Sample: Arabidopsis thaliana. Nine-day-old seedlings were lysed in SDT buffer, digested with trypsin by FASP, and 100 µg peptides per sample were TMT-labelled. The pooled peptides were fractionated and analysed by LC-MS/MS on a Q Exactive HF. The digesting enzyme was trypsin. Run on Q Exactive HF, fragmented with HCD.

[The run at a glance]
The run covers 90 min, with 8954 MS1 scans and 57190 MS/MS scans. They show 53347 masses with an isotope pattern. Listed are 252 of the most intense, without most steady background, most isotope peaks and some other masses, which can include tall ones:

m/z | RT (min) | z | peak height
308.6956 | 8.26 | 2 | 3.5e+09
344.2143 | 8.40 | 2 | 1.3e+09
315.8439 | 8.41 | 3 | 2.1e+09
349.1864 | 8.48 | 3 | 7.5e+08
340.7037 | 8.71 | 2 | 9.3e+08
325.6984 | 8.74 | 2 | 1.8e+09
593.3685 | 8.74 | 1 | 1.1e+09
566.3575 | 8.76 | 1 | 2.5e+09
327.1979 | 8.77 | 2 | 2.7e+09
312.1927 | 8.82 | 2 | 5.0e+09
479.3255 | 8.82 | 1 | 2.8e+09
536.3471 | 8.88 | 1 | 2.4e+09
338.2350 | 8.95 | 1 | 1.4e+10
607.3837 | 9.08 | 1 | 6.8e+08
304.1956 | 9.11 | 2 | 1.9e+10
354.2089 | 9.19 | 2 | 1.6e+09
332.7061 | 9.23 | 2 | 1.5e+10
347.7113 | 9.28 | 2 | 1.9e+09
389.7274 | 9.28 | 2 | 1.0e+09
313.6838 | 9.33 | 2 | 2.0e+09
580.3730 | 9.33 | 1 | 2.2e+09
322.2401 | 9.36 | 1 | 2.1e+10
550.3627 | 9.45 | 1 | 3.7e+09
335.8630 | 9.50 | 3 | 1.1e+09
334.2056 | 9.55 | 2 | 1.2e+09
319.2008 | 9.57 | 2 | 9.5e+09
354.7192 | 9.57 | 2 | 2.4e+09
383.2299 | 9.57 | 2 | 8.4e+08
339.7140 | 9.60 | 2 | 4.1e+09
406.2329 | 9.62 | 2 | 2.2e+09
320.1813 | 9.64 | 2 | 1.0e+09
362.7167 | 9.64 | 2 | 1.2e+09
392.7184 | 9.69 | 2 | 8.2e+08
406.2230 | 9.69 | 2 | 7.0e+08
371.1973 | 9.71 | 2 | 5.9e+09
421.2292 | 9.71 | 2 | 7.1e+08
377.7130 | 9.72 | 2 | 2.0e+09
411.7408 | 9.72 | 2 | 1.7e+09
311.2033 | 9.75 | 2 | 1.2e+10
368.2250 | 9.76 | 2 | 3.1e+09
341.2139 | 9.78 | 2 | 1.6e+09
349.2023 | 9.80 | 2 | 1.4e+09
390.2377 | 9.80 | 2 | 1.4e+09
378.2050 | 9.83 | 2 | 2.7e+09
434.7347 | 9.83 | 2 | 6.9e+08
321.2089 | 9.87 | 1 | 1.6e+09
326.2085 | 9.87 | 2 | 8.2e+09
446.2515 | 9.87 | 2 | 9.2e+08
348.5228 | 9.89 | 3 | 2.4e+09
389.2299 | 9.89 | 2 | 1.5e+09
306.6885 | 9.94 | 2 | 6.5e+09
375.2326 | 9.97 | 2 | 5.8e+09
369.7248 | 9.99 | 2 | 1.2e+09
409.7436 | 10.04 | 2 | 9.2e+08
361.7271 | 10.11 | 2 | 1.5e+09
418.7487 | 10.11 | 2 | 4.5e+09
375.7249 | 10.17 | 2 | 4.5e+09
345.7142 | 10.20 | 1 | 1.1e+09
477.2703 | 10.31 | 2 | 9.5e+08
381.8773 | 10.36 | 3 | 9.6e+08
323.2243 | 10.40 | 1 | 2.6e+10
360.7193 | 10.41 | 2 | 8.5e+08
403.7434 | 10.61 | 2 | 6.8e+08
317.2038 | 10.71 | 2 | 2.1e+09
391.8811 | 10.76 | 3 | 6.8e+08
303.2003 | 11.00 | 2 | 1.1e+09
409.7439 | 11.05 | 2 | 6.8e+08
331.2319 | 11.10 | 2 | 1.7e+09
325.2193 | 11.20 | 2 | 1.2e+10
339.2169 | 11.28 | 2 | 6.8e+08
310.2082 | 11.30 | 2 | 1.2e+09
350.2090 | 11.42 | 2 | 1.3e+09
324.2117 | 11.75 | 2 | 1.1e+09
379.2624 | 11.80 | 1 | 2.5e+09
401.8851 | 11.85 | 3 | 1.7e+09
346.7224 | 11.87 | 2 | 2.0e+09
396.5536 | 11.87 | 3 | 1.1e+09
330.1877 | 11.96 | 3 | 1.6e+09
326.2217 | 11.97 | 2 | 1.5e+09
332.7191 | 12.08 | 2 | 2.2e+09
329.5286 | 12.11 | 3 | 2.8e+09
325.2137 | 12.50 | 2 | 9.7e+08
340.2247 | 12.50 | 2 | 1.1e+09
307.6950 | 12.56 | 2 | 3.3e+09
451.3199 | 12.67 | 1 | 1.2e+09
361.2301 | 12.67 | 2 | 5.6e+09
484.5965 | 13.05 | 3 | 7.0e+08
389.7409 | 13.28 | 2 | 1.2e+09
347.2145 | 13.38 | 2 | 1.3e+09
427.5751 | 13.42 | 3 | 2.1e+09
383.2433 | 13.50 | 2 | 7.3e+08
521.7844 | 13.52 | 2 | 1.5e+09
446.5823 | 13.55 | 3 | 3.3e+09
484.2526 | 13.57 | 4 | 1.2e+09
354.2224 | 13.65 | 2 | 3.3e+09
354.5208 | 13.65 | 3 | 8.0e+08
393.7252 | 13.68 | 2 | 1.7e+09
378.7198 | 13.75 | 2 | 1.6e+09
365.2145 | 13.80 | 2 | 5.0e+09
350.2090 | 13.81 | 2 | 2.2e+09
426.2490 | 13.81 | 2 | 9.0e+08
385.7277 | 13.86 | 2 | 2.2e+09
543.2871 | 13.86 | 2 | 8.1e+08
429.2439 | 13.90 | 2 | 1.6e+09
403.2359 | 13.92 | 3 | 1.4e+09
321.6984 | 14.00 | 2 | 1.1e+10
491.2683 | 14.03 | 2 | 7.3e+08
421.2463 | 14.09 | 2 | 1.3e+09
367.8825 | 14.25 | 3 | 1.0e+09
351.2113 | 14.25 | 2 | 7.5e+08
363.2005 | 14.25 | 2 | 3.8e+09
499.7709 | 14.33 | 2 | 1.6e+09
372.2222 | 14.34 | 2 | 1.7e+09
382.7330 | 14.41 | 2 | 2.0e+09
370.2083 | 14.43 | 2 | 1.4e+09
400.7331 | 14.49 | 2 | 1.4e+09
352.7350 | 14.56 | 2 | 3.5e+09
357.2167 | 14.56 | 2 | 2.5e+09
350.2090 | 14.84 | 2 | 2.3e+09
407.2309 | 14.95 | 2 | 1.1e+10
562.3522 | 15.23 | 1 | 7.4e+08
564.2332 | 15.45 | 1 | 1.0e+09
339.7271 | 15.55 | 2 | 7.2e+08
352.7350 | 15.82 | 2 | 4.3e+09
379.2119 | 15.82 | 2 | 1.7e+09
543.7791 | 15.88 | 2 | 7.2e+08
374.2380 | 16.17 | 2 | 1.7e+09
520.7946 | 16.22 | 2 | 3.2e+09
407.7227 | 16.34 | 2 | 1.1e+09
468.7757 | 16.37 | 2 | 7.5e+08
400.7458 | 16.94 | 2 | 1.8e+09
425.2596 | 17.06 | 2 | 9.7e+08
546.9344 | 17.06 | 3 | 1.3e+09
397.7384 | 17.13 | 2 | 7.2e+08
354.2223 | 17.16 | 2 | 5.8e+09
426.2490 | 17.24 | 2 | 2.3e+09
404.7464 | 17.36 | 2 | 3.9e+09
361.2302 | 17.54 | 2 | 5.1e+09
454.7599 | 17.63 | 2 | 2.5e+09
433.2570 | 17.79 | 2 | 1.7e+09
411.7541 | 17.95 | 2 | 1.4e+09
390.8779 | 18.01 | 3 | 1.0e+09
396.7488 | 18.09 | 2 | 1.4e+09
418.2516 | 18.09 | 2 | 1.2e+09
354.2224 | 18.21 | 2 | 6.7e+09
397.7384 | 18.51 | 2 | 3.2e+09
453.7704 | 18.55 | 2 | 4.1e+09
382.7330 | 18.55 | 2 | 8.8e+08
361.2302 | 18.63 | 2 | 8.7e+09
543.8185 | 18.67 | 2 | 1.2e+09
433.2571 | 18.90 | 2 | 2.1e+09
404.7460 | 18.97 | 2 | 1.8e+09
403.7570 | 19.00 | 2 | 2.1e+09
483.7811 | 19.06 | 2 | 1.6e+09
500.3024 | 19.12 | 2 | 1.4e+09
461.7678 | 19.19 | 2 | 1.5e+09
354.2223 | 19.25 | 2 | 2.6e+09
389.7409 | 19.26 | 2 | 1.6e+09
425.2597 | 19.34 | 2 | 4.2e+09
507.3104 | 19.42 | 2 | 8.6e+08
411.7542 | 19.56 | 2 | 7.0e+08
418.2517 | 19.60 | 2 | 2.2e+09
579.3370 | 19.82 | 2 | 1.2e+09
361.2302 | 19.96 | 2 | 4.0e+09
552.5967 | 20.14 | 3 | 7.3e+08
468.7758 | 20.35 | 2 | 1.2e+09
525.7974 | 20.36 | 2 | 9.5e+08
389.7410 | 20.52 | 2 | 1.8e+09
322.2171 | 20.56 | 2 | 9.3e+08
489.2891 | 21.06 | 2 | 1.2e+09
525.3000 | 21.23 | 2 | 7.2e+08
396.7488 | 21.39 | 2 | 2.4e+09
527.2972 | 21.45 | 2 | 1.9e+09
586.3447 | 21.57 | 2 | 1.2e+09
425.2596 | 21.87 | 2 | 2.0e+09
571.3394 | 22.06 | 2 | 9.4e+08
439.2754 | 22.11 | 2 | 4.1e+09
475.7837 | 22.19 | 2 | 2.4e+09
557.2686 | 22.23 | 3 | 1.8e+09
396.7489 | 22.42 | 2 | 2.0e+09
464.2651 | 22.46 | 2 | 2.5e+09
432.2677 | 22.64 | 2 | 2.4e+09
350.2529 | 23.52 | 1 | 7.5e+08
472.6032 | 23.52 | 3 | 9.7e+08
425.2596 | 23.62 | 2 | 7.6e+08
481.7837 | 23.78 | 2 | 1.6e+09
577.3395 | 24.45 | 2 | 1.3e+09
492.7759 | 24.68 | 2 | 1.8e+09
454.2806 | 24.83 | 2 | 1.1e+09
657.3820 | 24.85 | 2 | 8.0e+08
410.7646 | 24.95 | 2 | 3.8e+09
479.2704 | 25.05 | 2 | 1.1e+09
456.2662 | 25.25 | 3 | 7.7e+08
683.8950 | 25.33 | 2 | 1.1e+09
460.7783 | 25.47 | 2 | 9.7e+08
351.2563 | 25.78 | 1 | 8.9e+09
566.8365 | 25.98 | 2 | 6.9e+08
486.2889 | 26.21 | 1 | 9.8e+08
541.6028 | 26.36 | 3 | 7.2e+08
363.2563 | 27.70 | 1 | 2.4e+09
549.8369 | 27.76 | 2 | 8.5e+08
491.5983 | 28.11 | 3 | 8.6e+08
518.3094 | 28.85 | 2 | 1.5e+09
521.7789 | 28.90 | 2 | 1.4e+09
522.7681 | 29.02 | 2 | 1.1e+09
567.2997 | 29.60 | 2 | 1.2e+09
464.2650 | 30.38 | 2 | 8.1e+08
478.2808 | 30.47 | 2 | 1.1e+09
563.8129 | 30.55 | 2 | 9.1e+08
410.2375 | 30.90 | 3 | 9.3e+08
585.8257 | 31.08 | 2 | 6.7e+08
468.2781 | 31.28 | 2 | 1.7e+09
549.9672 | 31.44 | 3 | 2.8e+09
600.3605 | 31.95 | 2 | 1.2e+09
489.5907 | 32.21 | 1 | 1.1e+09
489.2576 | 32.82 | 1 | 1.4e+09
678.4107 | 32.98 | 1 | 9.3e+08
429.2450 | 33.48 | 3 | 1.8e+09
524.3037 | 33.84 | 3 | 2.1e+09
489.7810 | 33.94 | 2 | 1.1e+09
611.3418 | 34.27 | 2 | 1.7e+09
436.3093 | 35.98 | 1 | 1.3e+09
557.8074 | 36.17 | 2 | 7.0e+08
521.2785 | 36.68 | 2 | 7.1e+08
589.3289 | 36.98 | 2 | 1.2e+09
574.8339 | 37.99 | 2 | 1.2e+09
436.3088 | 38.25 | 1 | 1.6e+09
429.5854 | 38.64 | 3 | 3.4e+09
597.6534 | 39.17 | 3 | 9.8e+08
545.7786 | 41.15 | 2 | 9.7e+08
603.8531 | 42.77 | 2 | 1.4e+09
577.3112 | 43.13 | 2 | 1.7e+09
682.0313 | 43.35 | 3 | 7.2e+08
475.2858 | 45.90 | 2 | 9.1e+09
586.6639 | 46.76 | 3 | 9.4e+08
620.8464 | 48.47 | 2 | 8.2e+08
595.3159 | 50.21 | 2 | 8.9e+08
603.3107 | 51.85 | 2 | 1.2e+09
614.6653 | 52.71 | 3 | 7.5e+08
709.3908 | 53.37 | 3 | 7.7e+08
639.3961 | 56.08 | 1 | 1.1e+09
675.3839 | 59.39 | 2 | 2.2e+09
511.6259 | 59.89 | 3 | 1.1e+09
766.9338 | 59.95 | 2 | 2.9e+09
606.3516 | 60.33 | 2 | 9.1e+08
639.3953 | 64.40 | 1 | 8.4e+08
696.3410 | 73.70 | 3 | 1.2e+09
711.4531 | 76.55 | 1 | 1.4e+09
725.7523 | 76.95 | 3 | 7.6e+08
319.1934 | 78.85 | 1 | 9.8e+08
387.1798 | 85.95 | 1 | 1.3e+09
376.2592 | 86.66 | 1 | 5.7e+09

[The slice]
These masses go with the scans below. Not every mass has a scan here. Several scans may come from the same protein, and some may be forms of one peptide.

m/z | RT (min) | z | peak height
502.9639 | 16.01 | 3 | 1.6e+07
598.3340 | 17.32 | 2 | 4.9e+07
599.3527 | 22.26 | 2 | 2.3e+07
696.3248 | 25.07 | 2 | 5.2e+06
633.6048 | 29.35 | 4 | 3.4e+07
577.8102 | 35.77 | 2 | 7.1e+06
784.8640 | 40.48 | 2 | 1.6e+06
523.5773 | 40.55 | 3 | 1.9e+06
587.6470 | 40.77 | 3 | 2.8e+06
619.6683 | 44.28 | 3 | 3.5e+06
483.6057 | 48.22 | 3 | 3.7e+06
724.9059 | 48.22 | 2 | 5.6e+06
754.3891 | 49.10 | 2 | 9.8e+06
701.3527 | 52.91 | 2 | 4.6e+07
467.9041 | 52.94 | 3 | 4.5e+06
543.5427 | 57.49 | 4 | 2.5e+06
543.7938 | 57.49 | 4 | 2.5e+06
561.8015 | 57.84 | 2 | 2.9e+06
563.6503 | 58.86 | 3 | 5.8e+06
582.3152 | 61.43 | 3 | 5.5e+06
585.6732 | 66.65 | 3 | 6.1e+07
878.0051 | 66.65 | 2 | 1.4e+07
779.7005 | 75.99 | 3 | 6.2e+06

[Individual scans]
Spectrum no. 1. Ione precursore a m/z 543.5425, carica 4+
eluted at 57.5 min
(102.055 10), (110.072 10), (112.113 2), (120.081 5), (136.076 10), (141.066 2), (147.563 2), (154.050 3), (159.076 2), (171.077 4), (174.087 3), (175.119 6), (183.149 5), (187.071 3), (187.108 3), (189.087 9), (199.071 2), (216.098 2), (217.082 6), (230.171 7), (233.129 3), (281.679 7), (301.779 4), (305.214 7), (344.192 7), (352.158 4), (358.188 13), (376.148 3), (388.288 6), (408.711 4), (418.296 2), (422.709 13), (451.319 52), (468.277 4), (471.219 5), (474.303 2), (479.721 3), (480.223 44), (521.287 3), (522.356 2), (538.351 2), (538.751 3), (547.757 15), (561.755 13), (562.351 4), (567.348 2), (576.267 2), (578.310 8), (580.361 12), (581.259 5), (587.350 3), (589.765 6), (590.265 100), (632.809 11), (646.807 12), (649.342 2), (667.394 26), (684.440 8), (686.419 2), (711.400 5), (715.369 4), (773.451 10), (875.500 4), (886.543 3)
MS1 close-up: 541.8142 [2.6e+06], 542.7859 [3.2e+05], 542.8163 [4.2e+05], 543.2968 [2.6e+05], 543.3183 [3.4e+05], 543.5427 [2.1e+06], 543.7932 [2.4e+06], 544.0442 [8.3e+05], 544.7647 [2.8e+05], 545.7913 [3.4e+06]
Proposed peptide: (tmtpro)-SEGHEDYGLLVSEK(tmtpro) (99%)
Source protein: Calnexin homolog 1 (CNX1, P29402)
Assignments:
451.319  y1 +K(tmtpro)
580.361  y2 +E
667.394  y3 +S
521.287  b2 +(tmtpro)-SE
578.310  b3 +G
715.369  b4 +H
358.188  b4^2+
422.709  b5^2+ +E
480.223  b6^2+ +D
561.755  b7^2+ +Y
590.265  b8^2+ +G
646.807  b9^2+ +L
562.351  y2-H2O
281.679  y2-H2O^2+
471.219  b6-H2O^2+
581.259  b8-H2O^2+
159.076  int EG-CO
187.071  int EG
187.108  int VS
189.087  int SE-CO
199.071  int SE-H2O
217.082  int SE
102.055  immonium E
110.072  immonium H
136.076  immonium Y
305.214  intact tag

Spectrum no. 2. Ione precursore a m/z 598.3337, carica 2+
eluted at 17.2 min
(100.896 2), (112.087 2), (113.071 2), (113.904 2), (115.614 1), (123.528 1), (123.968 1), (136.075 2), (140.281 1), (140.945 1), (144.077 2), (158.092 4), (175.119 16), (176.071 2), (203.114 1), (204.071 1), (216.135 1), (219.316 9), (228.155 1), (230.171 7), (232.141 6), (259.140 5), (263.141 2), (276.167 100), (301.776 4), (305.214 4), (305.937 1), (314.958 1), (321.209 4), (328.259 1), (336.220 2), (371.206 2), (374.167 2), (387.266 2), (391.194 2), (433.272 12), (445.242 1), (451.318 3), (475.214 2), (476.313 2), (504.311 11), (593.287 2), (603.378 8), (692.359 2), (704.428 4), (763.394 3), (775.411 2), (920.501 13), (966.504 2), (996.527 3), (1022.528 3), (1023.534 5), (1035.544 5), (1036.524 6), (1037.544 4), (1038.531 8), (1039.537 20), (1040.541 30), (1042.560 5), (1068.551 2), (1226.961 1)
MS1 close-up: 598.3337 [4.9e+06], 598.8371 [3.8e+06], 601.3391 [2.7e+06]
Proposed peptide: (tmtpro)-QAVTTDTR (99%)
Source protein: MATH domain-containing protein (At1g58270, A0A654EPE4)
Assignments:
175.119  y1 +R
276.167  y2 +T
391.194  y3 +D
593.287  y5 +TT
692.359  y6 +V
763.394  y7 +A
433.272  b1 +(tmtpro)-Q
504.311  b2 +A
603.378  b3 +V
704.428  b4 +T
920.501  b6 +TD
158.092  y1-NH3
259.140  y2-NH3
374.167  y3-NH3
475.214  y4-NH3
476.313  a2
112.087  immonium R-NH3
305.214  intact tag

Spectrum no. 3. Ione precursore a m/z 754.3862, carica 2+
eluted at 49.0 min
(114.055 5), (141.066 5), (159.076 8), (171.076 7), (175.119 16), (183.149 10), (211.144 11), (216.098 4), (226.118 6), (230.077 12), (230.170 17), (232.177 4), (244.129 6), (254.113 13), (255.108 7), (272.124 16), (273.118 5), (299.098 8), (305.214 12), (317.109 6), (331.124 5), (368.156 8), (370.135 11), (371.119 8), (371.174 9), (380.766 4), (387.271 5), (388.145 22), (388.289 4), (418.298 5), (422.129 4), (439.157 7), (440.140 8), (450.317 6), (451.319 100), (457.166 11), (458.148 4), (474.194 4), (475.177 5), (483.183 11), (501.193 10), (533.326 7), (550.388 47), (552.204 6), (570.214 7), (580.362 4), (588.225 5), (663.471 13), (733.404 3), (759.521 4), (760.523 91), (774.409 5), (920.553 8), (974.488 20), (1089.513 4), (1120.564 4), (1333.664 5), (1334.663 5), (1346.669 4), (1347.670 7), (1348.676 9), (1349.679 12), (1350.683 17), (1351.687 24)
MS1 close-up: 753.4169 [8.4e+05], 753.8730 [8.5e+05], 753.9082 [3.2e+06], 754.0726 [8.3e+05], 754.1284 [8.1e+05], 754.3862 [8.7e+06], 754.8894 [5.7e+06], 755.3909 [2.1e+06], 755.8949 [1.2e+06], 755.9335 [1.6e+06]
Proposed peptide: (ac)-AGTNDSC(cam)PLVK(tmtpro) (90%)
Source protein: Coatomer subunit zeta-3 (At4g08520, Q8H1F4)
Assignments:
451.319  y1 +K(tmtpro)
550.388  y2 +V
663.471  y3 +L
760.523  y4 +P
920.553  y5 +C(cam)
114.055  b1 +(ac)-A
171.076  b2 +G
272.124  b3 +T
501.193  b5 +ND
588.225  b6 +S
254.113  b3-H2O
368.156  b4-H2O
483.183  b5-H2O
570.214  b6-H2O
244.129  a3
141.066  int GT-H2O
159.076  int GT
183.149  int PL-CO
211.144  int PL
216.098  int TN
230.077  int ND
255.108  int GTN-H2O
273.118  int GTN
299.098  int NDS-H2O
317.109  int NDS
331.124  int TND
371.174  int C(cam)PL
388.145  int GTND
305.214  intact tag
Probably co-isolated: (tmtpro)-LDAENSGEVLR [z=2] - y1 175.119, y3 387.271, b2 533.326, b4 733.404, y7 774.409, y9 974.488, y10 1089.513

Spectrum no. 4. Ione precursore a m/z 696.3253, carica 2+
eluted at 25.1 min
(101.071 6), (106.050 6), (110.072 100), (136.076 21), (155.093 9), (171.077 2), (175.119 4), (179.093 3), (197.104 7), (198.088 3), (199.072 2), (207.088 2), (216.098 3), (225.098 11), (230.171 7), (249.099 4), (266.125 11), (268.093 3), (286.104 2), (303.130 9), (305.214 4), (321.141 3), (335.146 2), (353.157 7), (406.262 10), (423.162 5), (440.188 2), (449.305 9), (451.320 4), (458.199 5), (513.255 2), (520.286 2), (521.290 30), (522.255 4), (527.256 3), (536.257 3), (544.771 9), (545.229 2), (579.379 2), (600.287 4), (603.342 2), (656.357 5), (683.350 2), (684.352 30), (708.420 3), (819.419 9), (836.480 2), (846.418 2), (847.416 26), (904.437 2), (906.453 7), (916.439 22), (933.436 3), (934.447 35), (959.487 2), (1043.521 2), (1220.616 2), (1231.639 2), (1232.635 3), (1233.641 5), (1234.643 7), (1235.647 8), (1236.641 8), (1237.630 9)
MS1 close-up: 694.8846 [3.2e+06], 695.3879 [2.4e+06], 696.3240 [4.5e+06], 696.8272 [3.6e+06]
Proposed peptide: (tmtpro)-TDYYSHQSS (99%)
Source protein: MATH domain-containing protein (At1g58270, A0A654EPE4)
Assignments:
106.050  y1 +S
321.141  y3 +QS
458.199  y4 +H
545.229  y5 +S
406.262  b1 +(tmtpro)-T
521.290  b2 +D
684.352  b3 +Y
847.416  b4 +Y
934.447  b5 +S
536.257  b6^2+ +H
600.287  b7^2+ +Q
303.130  y3-H2O
440.188  y4-H2O
916.439  b5-H2O
527.256  b6-H2O^2+
656.357  a3
819.419  a4
906.453  a5
197.104  int SH-CO
198.088  int QS-H2O
207.088  int SH-H2O
216.098  int QS
225.098  int SH
266.125  int HQ
335.146  int SHQ-H2O
353.157  int SHQ
101.071  immonium Q
110.072  immonium H
136.076  immonium Y
305.214  intact tag

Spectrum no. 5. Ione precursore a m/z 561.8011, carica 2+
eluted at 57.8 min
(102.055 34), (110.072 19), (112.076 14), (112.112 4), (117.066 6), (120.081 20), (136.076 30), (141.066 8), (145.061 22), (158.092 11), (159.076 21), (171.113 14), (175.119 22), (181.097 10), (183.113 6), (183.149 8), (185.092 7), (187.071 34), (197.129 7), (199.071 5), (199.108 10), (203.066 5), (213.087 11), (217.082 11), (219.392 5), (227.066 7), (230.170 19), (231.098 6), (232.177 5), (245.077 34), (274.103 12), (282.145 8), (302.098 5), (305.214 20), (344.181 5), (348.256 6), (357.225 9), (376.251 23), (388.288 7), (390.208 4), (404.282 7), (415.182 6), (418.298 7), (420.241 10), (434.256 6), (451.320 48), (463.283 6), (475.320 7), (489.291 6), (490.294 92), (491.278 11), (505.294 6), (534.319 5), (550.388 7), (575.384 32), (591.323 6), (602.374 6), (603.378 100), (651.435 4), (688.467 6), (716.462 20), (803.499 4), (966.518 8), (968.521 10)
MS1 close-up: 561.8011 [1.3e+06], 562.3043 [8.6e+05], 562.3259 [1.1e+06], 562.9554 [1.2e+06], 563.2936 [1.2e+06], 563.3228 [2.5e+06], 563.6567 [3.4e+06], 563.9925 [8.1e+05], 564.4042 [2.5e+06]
Proposed peptide: (tmtpro)-ANLLSGED (95%)
Source protein: Calnexin homolog 1 (CNX1, P29402)
Assignments:
376.251  b1 +(tmtpro)-A
490.294  b2 +N
603.378  b3 +L
716.462  b4 +L
803.499  b5 +S
245.077  y2-H2O
302.098  y3-H2O
348.256  a1
575.384  a3
688.467  a4
274.103  int SGE
102.055  immonium E
305.214  intact tag

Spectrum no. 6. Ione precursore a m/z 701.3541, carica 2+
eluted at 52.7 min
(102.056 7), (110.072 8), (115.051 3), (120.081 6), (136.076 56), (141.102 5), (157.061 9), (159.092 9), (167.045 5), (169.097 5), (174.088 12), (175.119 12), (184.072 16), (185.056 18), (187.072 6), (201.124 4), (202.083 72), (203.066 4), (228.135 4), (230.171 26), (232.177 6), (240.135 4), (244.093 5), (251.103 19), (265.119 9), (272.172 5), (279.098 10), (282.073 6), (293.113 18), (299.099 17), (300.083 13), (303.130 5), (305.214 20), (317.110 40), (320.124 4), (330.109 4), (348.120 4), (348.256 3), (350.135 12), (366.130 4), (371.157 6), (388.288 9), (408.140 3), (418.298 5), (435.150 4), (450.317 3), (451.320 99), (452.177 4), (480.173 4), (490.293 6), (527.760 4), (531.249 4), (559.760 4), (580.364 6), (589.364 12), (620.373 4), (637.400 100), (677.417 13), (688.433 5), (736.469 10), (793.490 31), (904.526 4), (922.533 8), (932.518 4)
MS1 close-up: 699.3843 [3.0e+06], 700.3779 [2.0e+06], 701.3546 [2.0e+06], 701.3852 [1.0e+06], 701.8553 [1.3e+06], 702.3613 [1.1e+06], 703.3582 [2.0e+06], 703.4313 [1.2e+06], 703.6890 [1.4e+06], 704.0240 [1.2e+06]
Proposed peptide: NSDYEGVWK(tmtpro) (99%)
Source protein: Calnexin homolog 1 (CNX1, P29402)
Assignments:
451.320  y1 +K(tmtpro)
637.400  y2 +W
736.469  y3 +V
793.490  y4 +G
922.533  y5 +E
202.083  b2 +NS
317.110  b3 +D
480.173  b4 +Y
620.373  y2-NH3
904.526  y5-H2O
184.072  b2-H2O
185.056  b2-NH3
299.099  b3-H2O
300.083  b3-NH3
174.088  a2
452.177  a4
187.072  int EG
203.066  int SD
251.103  int DY-CO
265.119  int YE-CO
279.098  int DY
293.113  int YE
348.120  int SDY-H2O
350.135  int YEG
366.130  int SDY
408.140  int DYE
102.056  immonium E
136.076  immonium Y
159.092  immonium W
305.214  intact tag

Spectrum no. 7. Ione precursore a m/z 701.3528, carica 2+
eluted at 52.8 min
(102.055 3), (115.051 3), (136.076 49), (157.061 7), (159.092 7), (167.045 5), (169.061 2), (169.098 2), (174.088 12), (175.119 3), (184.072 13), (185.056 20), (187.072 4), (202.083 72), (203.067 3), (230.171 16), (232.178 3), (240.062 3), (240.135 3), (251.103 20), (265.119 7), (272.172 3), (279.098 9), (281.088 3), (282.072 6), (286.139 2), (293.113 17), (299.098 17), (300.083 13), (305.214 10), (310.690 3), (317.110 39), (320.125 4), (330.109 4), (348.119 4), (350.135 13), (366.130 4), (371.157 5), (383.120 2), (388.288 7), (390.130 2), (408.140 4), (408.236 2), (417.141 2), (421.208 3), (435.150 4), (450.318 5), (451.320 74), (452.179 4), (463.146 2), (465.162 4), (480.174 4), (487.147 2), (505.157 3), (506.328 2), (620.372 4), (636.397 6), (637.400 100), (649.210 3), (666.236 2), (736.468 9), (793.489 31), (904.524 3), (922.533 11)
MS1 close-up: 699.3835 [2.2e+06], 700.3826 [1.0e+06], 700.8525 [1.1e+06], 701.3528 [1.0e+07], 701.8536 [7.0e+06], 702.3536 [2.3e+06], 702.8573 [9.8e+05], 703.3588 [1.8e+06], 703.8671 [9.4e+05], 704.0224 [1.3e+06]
Same precursor as scan 6 and at about the same time. Shared peaks include scan 6's b2, b3, b4, y1, y2, y3, y4 and y5.
Proposed peptide: NSDYEGVWK(tmtpro) (99%)
Source protein: Calnexin homolog 1 (CNX1, P29402)
Assignments:
451.320  y1 +K(tmtpro)
637.400  y2 +W
736.468  y3 +V
793.489  y4 +G
922.533  y5 +E
202.083  b2 +NS
317.110  b3 +D
480.174  b4 +Y
666.236  b6 +EG
620.372  y2-NH3
904.524  y5-H2O
184.072  b2-H2O
185.056  b2-NH3
299.098  b3-H2O
300.083  b3-NH3
463.146  b4-NH3
649.210  b6-NH3
174.088  a2
452.179  a4
169.061  int EG-H2O
187.072  int EG
203.067  int SD
251.103  int DY-CO
265.119  int YE-CO
279.098  int DY
286.139  int EGV
293.113  int YE
348.119  int SDY-H2O
350.135  int YEG
366.130  int SDY
390.130  int DYE-H2O
408.140  int DYE
465.162  int DYEG
102.055  immonium E
136.076  immonium Y
159.092  immonium W
305.214  intact tag

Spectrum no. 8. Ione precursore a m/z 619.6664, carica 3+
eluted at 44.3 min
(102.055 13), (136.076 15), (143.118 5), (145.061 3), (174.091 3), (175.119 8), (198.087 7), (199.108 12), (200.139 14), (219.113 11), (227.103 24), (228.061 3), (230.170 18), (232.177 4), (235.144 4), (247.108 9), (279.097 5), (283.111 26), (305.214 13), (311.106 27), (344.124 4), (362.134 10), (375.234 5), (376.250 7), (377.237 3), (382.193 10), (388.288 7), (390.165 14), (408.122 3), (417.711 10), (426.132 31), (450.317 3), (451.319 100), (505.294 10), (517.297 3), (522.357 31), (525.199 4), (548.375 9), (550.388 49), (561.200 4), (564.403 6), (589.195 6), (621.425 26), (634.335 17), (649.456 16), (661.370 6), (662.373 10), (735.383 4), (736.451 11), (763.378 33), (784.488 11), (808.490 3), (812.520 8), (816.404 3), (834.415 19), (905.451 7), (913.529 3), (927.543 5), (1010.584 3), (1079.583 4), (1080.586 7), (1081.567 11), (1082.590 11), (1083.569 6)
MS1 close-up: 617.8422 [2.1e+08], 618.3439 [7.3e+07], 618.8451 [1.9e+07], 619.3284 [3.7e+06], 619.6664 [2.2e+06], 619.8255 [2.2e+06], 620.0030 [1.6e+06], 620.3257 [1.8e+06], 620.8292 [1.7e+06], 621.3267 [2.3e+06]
Proposed peptide: (tmtpro)-AEEEAAGSADGLK(tmtpro) at M+1 (99%)
Source protein: Calnexin homolog 1 (CNX1, P29402)
Assignments:
451.319  y1 +K(tmtpro)
564.403  y2 +L
621.425  y3 +G
736.451  y4 +D
376.250  b1 +(tmtpro)-A
505.294  b2 +E
634.335  b3 +E
763.378  b4 +E
834.415  b5 +A
905.451  b6 +A
816.404  b5-H2O
735.383  a4
102.055  immonium E
305.214  intact tag

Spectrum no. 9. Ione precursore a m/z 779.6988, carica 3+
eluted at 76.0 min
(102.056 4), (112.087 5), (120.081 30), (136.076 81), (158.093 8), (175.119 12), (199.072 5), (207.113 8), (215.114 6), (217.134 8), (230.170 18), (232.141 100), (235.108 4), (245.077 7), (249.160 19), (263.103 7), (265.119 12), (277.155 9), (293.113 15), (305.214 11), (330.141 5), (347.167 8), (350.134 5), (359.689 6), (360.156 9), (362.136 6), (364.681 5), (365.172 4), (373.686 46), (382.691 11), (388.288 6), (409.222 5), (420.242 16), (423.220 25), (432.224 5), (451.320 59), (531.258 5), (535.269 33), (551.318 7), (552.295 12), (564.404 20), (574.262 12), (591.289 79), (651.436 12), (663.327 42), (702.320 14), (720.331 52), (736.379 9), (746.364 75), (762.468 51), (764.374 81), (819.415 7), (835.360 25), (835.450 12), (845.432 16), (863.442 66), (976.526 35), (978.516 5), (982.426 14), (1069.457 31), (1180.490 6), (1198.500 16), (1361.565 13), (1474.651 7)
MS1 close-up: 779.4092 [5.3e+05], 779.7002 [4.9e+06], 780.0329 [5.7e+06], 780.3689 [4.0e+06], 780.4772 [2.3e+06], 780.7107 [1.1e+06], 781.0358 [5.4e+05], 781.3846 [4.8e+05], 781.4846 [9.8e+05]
Proposed peptide: (tmtpro)-DDQTVLYESFDEPFDGR (99%)
Source protein: Calnexin homolog 1 (CNX1, P29402)
Assignments:
175.119  y1 +R
232.141  y2 +G
347.167  y3 +D
591.289  y5 +PF
720.331  y6 +E
835.360  y7 +D
982.426  y8 +F
1069.457  y9 +S
1198.500  y10 +E
1361.565  y11 +Y
1474.651  y12 +L
420.242  b1 +(tmtpro)-D
535.269  b2 +D
663.327  b3 +Q
764.374  b4 +T
863.442  b5 +V
976.526  b6 +L
158.093  y1-NH3
215.114  y2-NH3
330.141  y3-NH3
574.262  y5-NH3
702.320  y6-H2O
1180.490  y10-H2O
746.364  b4-H2O
845.432  b5-H2O
736.379  a4
835.450  a5
207.113  int SF-CO
235.108  int SF
245.077  int DE
249.160  int LY-CO
263.103  int FD
265.119  int YE-CO
277.155  int LY
293.113  int YE
350.134  int SFD
360.156  int PFD
102.056  immonium E
112.087  immonium R-NH3
120.081  immonium F
136.076  immonium Y
305.214  intact tag

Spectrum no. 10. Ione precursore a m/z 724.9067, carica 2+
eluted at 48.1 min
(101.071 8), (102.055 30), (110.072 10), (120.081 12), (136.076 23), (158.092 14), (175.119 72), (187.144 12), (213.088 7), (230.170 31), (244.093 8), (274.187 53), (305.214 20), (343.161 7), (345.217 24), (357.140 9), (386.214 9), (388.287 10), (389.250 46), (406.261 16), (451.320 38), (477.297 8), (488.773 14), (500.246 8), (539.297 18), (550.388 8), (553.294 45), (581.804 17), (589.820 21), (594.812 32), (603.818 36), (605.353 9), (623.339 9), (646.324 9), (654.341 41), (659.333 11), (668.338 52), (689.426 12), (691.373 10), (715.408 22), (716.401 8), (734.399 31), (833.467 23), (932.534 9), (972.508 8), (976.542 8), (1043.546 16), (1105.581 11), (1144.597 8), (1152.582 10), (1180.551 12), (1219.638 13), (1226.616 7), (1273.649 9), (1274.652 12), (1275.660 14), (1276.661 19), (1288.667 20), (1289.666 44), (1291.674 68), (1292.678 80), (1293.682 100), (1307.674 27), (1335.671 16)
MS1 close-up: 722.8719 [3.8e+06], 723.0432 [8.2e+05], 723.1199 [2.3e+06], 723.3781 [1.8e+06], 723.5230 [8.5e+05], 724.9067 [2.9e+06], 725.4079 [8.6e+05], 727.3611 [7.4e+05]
Proposed peptide: (tmtpro)-TAQEVVNEVR (99%)
Source protein: Pyrophosphate-energized membrane proton pump 2 (AVPL1, Q56ZN6) (or a close relative)
Assignments:
175.119  y1 +R
274.187  y2 +V
715.408  y6
972.508  y8 +QE
1043.546  y9 +A
406.261  b1 +(tmtpro)-T
477.297  b2 +A
605.353  b3 +Q
734.399  b4 +E
833.467  b5 +V
932.534  b6 +V
158.092  y1-NH3
500.246  y4-NH3
343.161  int VNE
101.071  immonium Q
102.055  immonium E
305.214  intact tag

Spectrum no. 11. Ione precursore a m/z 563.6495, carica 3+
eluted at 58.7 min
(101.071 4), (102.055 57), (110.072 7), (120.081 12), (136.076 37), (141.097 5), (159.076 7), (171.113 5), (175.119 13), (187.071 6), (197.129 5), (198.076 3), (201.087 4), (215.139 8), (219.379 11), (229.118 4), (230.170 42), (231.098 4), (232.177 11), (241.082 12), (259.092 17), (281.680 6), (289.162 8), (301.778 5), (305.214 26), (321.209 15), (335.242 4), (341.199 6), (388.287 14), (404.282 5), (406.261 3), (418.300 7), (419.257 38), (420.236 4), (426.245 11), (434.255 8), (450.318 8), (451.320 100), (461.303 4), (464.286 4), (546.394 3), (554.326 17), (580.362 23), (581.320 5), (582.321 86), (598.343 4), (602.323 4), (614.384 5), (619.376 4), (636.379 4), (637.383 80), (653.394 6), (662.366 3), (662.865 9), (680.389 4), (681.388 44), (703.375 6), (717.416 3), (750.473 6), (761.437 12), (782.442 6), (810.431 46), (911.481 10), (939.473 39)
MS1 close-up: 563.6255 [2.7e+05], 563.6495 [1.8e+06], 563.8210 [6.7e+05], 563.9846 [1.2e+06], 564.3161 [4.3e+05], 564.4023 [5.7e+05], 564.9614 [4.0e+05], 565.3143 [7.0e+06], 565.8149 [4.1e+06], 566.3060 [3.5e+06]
Proposed peptide: (tmtpro)-NYVEEIGEK(tmtpro) (99%)
Source protein: UDP-glycosyltransferase 74E2 (UGT74E2, Q9SYK9)
Assignments:
451.320  y1 +K(tmtpro)
580.362  y2 +E
637.383  y3 +G
750.473  y4 +I
419.257  b1 +(tmtpro)-N
582.321  b2 +Y
681.388  b3 +V
810.431  b4 +E
939.473  b5 +E
281.680  y2-H2O^2+
619.376  y3-H2O
554.326  a2
653.394  a3
911.481  a5
159.076  int GE-CO
171.113  int IG
187.071  int GE
229.118  int VE
231.098  int EE-CO
241.082  int EE-H2O
259.092  int EE
102.055  immonium E
136.076  immonium Y
305.214  intact tag

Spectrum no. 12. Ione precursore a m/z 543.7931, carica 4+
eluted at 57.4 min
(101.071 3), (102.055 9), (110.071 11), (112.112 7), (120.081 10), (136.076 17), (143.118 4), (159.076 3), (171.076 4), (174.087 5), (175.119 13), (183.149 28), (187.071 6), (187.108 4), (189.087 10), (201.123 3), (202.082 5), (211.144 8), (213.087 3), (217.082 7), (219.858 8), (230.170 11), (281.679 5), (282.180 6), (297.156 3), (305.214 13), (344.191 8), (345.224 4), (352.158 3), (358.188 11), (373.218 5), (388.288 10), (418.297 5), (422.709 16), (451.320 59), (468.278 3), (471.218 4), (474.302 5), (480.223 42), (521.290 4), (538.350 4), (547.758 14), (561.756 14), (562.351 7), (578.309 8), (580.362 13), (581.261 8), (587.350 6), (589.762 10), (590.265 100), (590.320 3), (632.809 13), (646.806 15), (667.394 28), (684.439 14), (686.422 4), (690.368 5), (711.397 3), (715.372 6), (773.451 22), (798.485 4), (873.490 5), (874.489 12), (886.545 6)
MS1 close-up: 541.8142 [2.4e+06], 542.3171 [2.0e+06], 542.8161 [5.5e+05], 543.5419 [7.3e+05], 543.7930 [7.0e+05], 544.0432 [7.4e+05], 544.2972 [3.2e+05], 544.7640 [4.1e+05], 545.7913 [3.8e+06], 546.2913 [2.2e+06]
Proposed peptide: (tmtpro)-SEGHEDYGLLVSEK(tmtpro) at M+1 (99%)
Source protein: Calnexin homolog 1 (CNX1, P29402)
Assignments:
451.320  y1 +K(tmtpro)
580.362  y2 +E
667.394  y3 +S
521.290  b2 +(tmtpro)-SE
578.309  b3 +G
715.372  b4 +H
358.188  b4^2+
422.709  b5^2+ +E
480.223  b6^2+ +D
561.756  b7^2+ +Y
590.265  b8^2+ +G
646.806  b9^2+ +L
562.351  y2-H2O
281.679  y2-H2O^2+
471.218  b6-H2O^2+
581.261  b8-H2O^2+
159.076  int EG-CO
187.071  int EG
187.108  int VS
189.087  int SE-CO
217.082  int SE
102.055  immonium E
110.071  immonium H
136.076  immonium Y
305.214  intact tag
282.180  y2-H2O^2+ isotope

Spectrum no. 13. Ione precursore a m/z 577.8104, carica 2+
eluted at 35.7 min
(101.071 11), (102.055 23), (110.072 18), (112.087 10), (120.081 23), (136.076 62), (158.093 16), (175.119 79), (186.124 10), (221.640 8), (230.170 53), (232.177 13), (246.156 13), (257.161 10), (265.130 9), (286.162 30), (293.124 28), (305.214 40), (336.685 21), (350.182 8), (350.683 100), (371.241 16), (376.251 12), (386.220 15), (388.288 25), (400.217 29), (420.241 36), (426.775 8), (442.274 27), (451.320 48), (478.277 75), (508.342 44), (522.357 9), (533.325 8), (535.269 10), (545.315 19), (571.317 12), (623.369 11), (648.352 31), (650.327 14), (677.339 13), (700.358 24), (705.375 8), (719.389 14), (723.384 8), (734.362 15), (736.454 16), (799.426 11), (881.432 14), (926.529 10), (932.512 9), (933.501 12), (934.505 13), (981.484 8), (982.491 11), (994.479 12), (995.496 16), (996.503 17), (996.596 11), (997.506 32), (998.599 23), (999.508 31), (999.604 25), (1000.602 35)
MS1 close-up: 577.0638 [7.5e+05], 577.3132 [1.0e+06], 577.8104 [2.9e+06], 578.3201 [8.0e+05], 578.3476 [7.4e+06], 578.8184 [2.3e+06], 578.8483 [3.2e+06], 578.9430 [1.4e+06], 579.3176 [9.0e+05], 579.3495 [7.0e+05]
Proposed peptide: (tmtpro)-AEGDGFVR (99%)
Source protein: UDP-glycosyltransferase 74E2 (UGT74E2, Q9SYK9)
Assignments:
175.119  y1 +R
478.277  y4 +GFV
650.327  y6 +GD
376.251  b1 +(tmtpro)-A
677.339  b4 +EGD
734.362  b5 +G
881.432  b6 +F
158.093  y1-NH3
257.161  y2-NH3
102.055  immonium E
112.087  immonium R-NH3
120.081  immonium F
305.214  intact tag

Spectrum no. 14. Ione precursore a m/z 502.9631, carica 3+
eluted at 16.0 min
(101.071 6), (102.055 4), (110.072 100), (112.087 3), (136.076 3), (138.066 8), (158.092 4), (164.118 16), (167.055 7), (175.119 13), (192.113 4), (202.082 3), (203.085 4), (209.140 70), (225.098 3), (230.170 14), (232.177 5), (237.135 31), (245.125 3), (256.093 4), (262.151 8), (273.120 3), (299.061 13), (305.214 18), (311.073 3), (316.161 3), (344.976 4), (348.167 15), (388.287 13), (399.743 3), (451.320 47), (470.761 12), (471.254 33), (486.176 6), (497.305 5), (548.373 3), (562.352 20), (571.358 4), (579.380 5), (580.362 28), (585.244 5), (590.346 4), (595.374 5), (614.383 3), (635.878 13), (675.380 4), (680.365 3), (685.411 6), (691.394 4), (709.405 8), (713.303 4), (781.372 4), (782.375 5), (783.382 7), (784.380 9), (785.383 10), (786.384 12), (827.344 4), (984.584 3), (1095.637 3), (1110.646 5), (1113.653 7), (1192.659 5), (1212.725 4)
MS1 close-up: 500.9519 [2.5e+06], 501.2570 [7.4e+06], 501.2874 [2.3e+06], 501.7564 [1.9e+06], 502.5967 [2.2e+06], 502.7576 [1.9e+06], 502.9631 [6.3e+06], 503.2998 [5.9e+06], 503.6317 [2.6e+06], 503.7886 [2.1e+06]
Proposed peptide: HVEK(tmtpro)EEK(tmtpro) (99%)
Source protein: 17.8 kDa class I heat shock protein (HSP17.8, Q9LNW0) (or a close relative)
Assignments:
451.320  y1 +K(tmtpro)
580.362  y2 +E
709.405  y3 +E
571.358  y4^2+ +K(tmtpro)
635.878  y5^2+ +E
685.411  y6^2+ +V
237.135  b2 +HV
399.743  b4^2+ +EK(tmtpro)
562.352  y2-H2O
691.394  y3-H2O
348.167  b3-H2O
209.140  a2
102.055  immonium E
110.072  immonium H
305.214  intact tag

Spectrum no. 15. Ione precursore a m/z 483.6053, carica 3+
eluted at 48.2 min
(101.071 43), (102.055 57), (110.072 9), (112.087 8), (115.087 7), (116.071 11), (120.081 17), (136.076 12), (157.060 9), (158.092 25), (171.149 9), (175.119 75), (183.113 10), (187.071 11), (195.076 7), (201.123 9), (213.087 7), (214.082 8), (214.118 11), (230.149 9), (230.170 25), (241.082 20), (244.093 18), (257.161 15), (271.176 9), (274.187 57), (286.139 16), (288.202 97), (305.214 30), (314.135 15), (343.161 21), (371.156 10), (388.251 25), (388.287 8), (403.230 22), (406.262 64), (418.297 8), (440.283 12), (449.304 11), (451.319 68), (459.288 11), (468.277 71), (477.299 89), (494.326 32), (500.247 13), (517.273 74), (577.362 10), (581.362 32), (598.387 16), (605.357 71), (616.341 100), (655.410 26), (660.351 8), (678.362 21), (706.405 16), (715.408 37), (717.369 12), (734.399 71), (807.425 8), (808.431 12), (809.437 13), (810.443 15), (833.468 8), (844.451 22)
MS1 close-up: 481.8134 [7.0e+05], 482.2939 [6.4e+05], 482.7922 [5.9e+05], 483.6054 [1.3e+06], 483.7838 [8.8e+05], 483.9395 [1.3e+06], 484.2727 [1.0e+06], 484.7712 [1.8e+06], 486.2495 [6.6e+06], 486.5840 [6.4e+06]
The same neutral mass as scan 10, at another charge and at about the same time. Recurring here: that scan's b1, b2, b3, b4, b5, y1, y2 and y6.
Proposed peptide: (tmtpro)-TAQEVVNEVR (99%)
Source protein: Pyrophosphate-energized membrane proton pump 2 (AVPL1, Q56ZN6) (or a close relative)
Assignments:
175.119  y1 +R
274.187  y2 +V
403.230  y3 +E
517.273  y4 +N
616.341  y5 +V
715.408  y6 +V
844.451  y7 +E
406.262  b1 +(tmtpro)-T
477.299  b2 +A
605.357  b3 +Q
734.399  b4 +E
833.468  b5 +V
158.092  y1-NH3
257.161  y2-NH3
500.247  y4-NH3
459.288  b2-H2O
717.369  b4-NH3
449.304  a2
577.362  a3
706.405  a4
214.118  int VN
244.093  int NE
343.161  int VNE
101.071  immonium Q
102.055  immonium E
112.087  immonium R-NH3
305.214  intact tag

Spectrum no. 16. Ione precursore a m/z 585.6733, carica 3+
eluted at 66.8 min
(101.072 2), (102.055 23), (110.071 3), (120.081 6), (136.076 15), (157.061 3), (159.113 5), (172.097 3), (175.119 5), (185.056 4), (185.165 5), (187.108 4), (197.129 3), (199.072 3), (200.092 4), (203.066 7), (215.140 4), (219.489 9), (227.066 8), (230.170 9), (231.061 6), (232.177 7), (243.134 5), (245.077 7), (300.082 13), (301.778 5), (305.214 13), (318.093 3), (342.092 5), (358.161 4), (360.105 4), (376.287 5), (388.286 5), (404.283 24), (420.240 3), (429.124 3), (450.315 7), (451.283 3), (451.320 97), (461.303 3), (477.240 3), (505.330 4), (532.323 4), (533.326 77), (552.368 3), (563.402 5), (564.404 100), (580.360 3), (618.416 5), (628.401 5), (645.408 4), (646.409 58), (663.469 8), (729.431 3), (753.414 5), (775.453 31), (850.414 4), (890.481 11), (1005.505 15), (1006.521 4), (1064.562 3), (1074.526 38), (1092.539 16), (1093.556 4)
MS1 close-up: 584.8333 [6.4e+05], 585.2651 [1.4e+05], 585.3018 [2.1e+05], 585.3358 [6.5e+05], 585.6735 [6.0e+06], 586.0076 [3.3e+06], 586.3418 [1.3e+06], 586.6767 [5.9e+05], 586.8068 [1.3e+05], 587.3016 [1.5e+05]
Proposed peptide: (tmtpro)-VEIEDDSVLK(tmtpro) (99%)
Source protein: 17.8 kDa class I heat shock protein (HSP17.8, Q9LNW0) (or a close relative)
Assignments:
451.320  y1 +K(tmtpro)
564.404  y2 +L
663.469  y3 +V
404.283  b1 +(tmtpro)-V
533.326  b2 +E
646.409  b3 +I
775.453  b4 +E
890.481  b5 +D
1005.505  b6 +D
1092.539  b7 +S
628.401  b3-H2O
1074.526  b7-H2O
376.287  a1
505.330  a2
618.416  a3
159.113  int SV-CO
185.056  int DS-H2O
187.108  int SV
203.066  int DS
215.140  int EI-CO
227.066  int ED-H2O
231.061  int DD
243.134  int EI
245.077  int ED
300.082  int DDS-H2O
318.093  int DDS
342.092  int EDD-H2O
358.161  int IED
360.105  int EDD
102.055  immonium E
305.214  intact tag

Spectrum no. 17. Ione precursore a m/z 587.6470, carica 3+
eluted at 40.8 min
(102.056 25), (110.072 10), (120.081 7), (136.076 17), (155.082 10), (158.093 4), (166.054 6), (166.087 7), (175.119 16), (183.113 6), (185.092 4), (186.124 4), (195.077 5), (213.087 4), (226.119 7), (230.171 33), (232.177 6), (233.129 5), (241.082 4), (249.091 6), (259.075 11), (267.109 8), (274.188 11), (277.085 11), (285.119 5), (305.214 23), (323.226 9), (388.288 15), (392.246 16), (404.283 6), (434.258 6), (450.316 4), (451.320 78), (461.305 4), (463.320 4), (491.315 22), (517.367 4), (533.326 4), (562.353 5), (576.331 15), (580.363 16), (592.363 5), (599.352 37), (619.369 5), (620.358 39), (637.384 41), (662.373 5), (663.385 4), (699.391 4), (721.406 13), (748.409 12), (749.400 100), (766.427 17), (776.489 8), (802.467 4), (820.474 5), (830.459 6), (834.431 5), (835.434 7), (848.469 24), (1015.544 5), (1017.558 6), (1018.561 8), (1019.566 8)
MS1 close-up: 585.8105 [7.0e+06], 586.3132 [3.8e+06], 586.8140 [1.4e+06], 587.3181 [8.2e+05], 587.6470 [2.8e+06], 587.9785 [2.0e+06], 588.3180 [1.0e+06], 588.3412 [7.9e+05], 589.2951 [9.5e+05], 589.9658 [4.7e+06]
Proposed peptide: (tmtpro)-SVEEVM(ox)EGEK(tmtpro) (99%)
Source protein: UDP-glycosyltransferase 74E2 (UGT74E2, Q9SYK9)
Assignments:
451.320  y1 +K(tmtpro)
580.363  y2 +E
637.384  y3 +G
766.427  y4 +E
392.246  b1 +(tmtpro)-S
491.315  b2 +V
620.358  b3 +E
749.400  b4 +E
848.469  b5 +V
562.353  y2-H2O
619.369  y3-H2O
748.409  y4-H2O
830.459  b5-H2O
463.320  a2
592.363  a3
721.406  a4
820.474  a5
249.091  int M(ox)E-CO
259.075  int M(ox)E-H2O
277.085  int M(ox)E
102.056  immonium E
305.214  intact tag

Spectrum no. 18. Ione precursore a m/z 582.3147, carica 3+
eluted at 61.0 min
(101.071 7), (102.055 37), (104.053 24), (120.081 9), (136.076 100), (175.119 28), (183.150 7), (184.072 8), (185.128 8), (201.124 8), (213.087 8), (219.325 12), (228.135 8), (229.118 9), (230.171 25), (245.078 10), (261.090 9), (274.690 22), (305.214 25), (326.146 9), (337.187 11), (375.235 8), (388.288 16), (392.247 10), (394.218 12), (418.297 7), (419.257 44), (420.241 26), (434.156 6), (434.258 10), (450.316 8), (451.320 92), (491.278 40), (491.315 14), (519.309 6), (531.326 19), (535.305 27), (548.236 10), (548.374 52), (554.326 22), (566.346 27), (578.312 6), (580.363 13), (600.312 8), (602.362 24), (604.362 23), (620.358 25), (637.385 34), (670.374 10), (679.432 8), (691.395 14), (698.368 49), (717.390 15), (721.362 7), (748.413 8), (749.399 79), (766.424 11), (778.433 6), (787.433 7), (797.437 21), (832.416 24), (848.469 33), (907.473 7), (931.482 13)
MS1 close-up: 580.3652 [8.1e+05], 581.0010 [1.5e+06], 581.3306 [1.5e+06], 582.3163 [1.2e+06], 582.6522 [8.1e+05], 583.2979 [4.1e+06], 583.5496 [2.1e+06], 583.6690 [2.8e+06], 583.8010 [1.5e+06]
Compared with scan 17, the neutral mass is about 16.00 Da lighter. Shared peaks include scan 17's b2, b3, b4, b5, y1, y2, y3 and y4.
Proposed peptide: (tmtpro)-SVEEVMEGEK(tmtpro) (99%)
Source protein: UDP-glycosyltransferase 74E2 (UGT74E2, Q9SYK9)
Assignments:
451.320  y1 +K(tmtpro)
580.363  y2 +E
637.385  y3 +G
766.424  y4 +E
392.247  b1 +(tmtpro)-S
491.315  b2 +V
620.358  b3 +E
749.399  b4 +E
848.469  b5 +V
748.413  y4-H2O
102.055  immonium E
104.053  immonium M
305.214  intact tag

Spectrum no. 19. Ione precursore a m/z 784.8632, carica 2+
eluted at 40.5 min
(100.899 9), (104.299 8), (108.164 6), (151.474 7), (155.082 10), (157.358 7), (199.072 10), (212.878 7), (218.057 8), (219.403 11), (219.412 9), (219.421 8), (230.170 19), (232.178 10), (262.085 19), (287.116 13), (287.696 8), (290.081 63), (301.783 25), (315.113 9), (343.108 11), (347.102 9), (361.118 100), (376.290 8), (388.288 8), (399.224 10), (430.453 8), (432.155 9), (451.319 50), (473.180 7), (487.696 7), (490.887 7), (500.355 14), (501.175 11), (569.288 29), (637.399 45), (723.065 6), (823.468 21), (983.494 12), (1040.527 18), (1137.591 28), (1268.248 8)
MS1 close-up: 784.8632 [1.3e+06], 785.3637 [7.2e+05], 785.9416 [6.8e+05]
Proposed peptide: C(cam)EAAPGC(cam)GEWK(tmtpro) (99%)
Source protein: Calnexin homolog 1 (CNX1, P29402) (or a close relative)
Assignments:
451.319  y1 +K(tmtpro)
637.399  y2 +W
823.468  y4 +GE
983.494  y5 +C(cam)
569.288  y7^2+ +PG
290.081  b2 +C(cam)E
361.118  b3 +A
432.155  b4 +A
343.108  b3-H2O
262.085  a2
155.082  int PG
218.057  int GC(cam)
315.113  int PGC(cam)
347.102  int C(cam)GE
501.175  int PGC(cam)GE

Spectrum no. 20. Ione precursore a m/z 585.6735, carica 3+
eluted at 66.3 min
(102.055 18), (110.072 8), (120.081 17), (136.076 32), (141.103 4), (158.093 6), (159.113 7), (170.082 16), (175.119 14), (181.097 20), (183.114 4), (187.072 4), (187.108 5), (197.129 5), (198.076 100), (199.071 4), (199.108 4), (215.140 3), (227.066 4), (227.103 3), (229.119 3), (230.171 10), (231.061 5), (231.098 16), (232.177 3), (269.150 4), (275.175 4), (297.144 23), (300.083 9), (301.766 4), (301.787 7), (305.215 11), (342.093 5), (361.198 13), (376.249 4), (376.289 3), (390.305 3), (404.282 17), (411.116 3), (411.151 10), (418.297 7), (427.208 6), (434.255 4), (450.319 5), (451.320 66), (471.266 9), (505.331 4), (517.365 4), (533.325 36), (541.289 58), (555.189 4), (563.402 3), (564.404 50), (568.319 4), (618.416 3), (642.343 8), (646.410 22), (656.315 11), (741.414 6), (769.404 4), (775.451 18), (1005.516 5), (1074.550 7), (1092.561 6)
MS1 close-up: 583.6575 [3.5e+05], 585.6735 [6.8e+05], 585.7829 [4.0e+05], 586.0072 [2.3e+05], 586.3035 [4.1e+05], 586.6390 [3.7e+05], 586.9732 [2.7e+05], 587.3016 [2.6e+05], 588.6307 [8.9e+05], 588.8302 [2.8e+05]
The same precursor as scan 16. Recurring here: scan 16's b1, b2, b3, b4, y1 and y2.
Proposed peptide: (tmtpro)-VEIEDDSVLK(tmtpro) (99%)
Source protein: 17.8 kDa class I heat shock protein (HSP17.8, Q9LNW0) (or a close relative)
Assignments:
451.320  y1 +K(tmtpro)
564.404  y2 +L
404.282  b1 +(tmtpro)-V
533.325  b2 +E
646.410  b3 +I
775.451  b4 +E
376.289  a1
505.331  a2
618.416  a3
102.055  immonium E
305.215  intact tag

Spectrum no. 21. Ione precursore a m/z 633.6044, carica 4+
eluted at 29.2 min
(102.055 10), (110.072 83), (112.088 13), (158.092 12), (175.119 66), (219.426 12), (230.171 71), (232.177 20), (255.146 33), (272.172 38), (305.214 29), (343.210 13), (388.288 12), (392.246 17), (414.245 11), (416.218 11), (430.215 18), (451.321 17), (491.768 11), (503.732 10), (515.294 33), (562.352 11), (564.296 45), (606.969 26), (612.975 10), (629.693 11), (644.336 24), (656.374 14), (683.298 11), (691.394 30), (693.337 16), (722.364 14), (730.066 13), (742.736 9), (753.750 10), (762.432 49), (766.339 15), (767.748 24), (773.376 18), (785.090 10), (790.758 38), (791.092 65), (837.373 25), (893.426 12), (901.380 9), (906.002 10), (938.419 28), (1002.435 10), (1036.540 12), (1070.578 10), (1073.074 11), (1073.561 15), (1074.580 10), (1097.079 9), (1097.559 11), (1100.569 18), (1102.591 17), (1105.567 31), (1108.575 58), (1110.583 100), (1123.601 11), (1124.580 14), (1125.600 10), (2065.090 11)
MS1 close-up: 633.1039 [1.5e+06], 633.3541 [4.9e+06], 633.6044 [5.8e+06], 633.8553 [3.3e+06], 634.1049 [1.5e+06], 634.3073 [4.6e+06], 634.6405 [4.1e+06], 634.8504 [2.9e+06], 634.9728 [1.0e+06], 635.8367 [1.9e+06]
Proposed peptide: (tmtpro)-SGDEAEK(tmtpro)K(tmtpro)EETAAPR at M+1 (99%)
Source protein: Calnexin homolog 1 (CNX1, P29402)
Assignments:
175.119  y1 +R
272.172  y2 +P
343.210  y3 +A
414.245  y4 +A
515.294  y5 +T
644.336  y6 +E
773.376  y7 +E
656.374  y12^3+
392.246  b1 +(tmtpro)-S
564.296  b3 +GD
693.337  b4 +E
893.426  b6 +AE
629.693  b9^3+ +K(tmtpro)K(tmtpro)E
730.066  b12^3+ +ETA
753.750  b13^3+ +A
158.092  y1-NH3
255.146  y2-NH3
2065.090  y13-NH3
691.394  int K(tmtpro)EE
762.432  int EAEK(tmtpro)
102.055  immonium E
112.088  immonium R-NH3
305.214  intact tag

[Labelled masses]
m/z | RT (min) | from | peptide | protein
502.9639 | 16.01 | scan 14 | HVEK(tmtpro)EEK(tmtpro) | HSP17.8 (or a close relative)
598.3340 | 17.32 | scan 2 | (tmtpro)-QAVTTDTR | MATH domain-containing protein (A0A654EPE4)
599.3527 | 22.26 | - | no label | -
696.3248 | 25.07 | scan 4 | (tmtpro)-TDYYSHQSS | MATH domain-containing protein (A0A654EPE4)
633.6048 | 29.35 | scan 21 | (tmtpro)-SGDEAEK(tmtpro)K(tmtpro)EETAAPR at M+1 | CNX1
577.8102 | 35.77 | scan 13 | (tmtpro)-AEGDGFVR | UGT74E2
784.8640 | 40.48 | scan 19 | C(cam)EAAPGC(cam)GEWK(tmtpro) | CNX1 (or a close relative)
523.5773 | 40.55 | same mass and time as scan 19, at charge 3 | C(cam)EAAPGC(cam)GEWK(tmtpro) | CNX1 (or a close relative)
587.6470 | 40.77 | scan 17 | (tmtpro)-SVEEVM(ox)EGEK(tmtpro) | UGT74E2
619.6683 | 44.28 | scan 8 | (tmtpro)-AEEEAAGSADGLK(tmtpro) at M+1 | CNX1
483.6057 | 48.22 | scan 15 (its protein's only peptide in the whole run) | (tmtpro)-TAQEVVNEVR | AVPL1 (or a close relative) (rests on one peptide)
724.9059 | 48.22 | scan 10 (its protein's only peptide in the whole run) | (tmtpro)-TAQEVVNEVR | AVPL1 (or a close relative) (rests on one peptide)
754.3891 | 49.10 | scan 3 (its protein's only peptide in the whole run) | (ac)-AGTNDSC(cam)PLVK(tmtpro) | At4g08520 (rests on one peptide)
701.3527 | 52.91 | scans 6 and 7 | NSDYEGVWK(tmtpro) | CNX1
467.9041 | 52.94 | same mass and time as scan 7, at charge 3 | NSDYEGVWK(tmtpro) | CNX1
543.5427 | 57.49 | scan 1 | (tmtpro)-SEGHEDYGLLVSEK(tmtpro) | CNX1
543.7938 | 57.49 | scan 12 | (tmtpro)-SEGHEDYGLLVSEK(tmtpro) at M+1 | CNX1
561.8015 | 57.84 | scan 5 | (tmtpro)-ANLLSGED | CNX1
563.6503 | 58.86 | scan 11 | (tmtpro)-NYVEEIGEK(tmtpro) | UGT74E2
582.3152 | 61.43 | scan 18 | (tmtpro)-SVEEVMEGEK(tmtpro) | UGT74E2
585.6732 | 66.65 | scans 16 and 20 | (tmtpro)-VEIEDDSVLK(tmtpro) | HSP17.8 (or a close relative)
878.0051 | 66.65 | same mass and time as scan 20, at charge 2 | (tmtpro)-VEIEDDSVLK(tmtpro) | HSP17.8 (or a close relative)
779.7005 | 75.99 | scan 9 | (tmtpro)-DDQTVLYESFDEPFDGR | CNX1

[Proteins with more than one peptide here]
- Scans 1, 5, 6, 7, 8, 9, 12, 19 and 21: 7 peptides of Calnexin homolog 1 (CNX1, P29402). These scans cover residues 26-42, 48-56, 60-73, 205-212, 307-317, 414-426 and 508-522 of its 530 residues. 1 of the peptides could also come from a close relative.
- Scans 2 and 4: 2 peptides of MATH domain-containing protein (At1g58270, A0A654EPE4). These scans cover residues 83-90 and 379-387 of its 396 residues.
- Scans 11, 13, 17 and 18: 3 peptides of UDP-glycosyltransferase 74E2 (UGT74E2, Q9SYK9). These scans cover residues 317-325, 393-400 and 407-416 of its 453 residues.
- Scans 14, 16 and 20: 2 peptides of 17.8 kDa class I heat shock protein (HSP17.8, Q9LNW0). These scans cover residues 75-84 and 90-96 of its 157 residues. Each could also come from a close relative.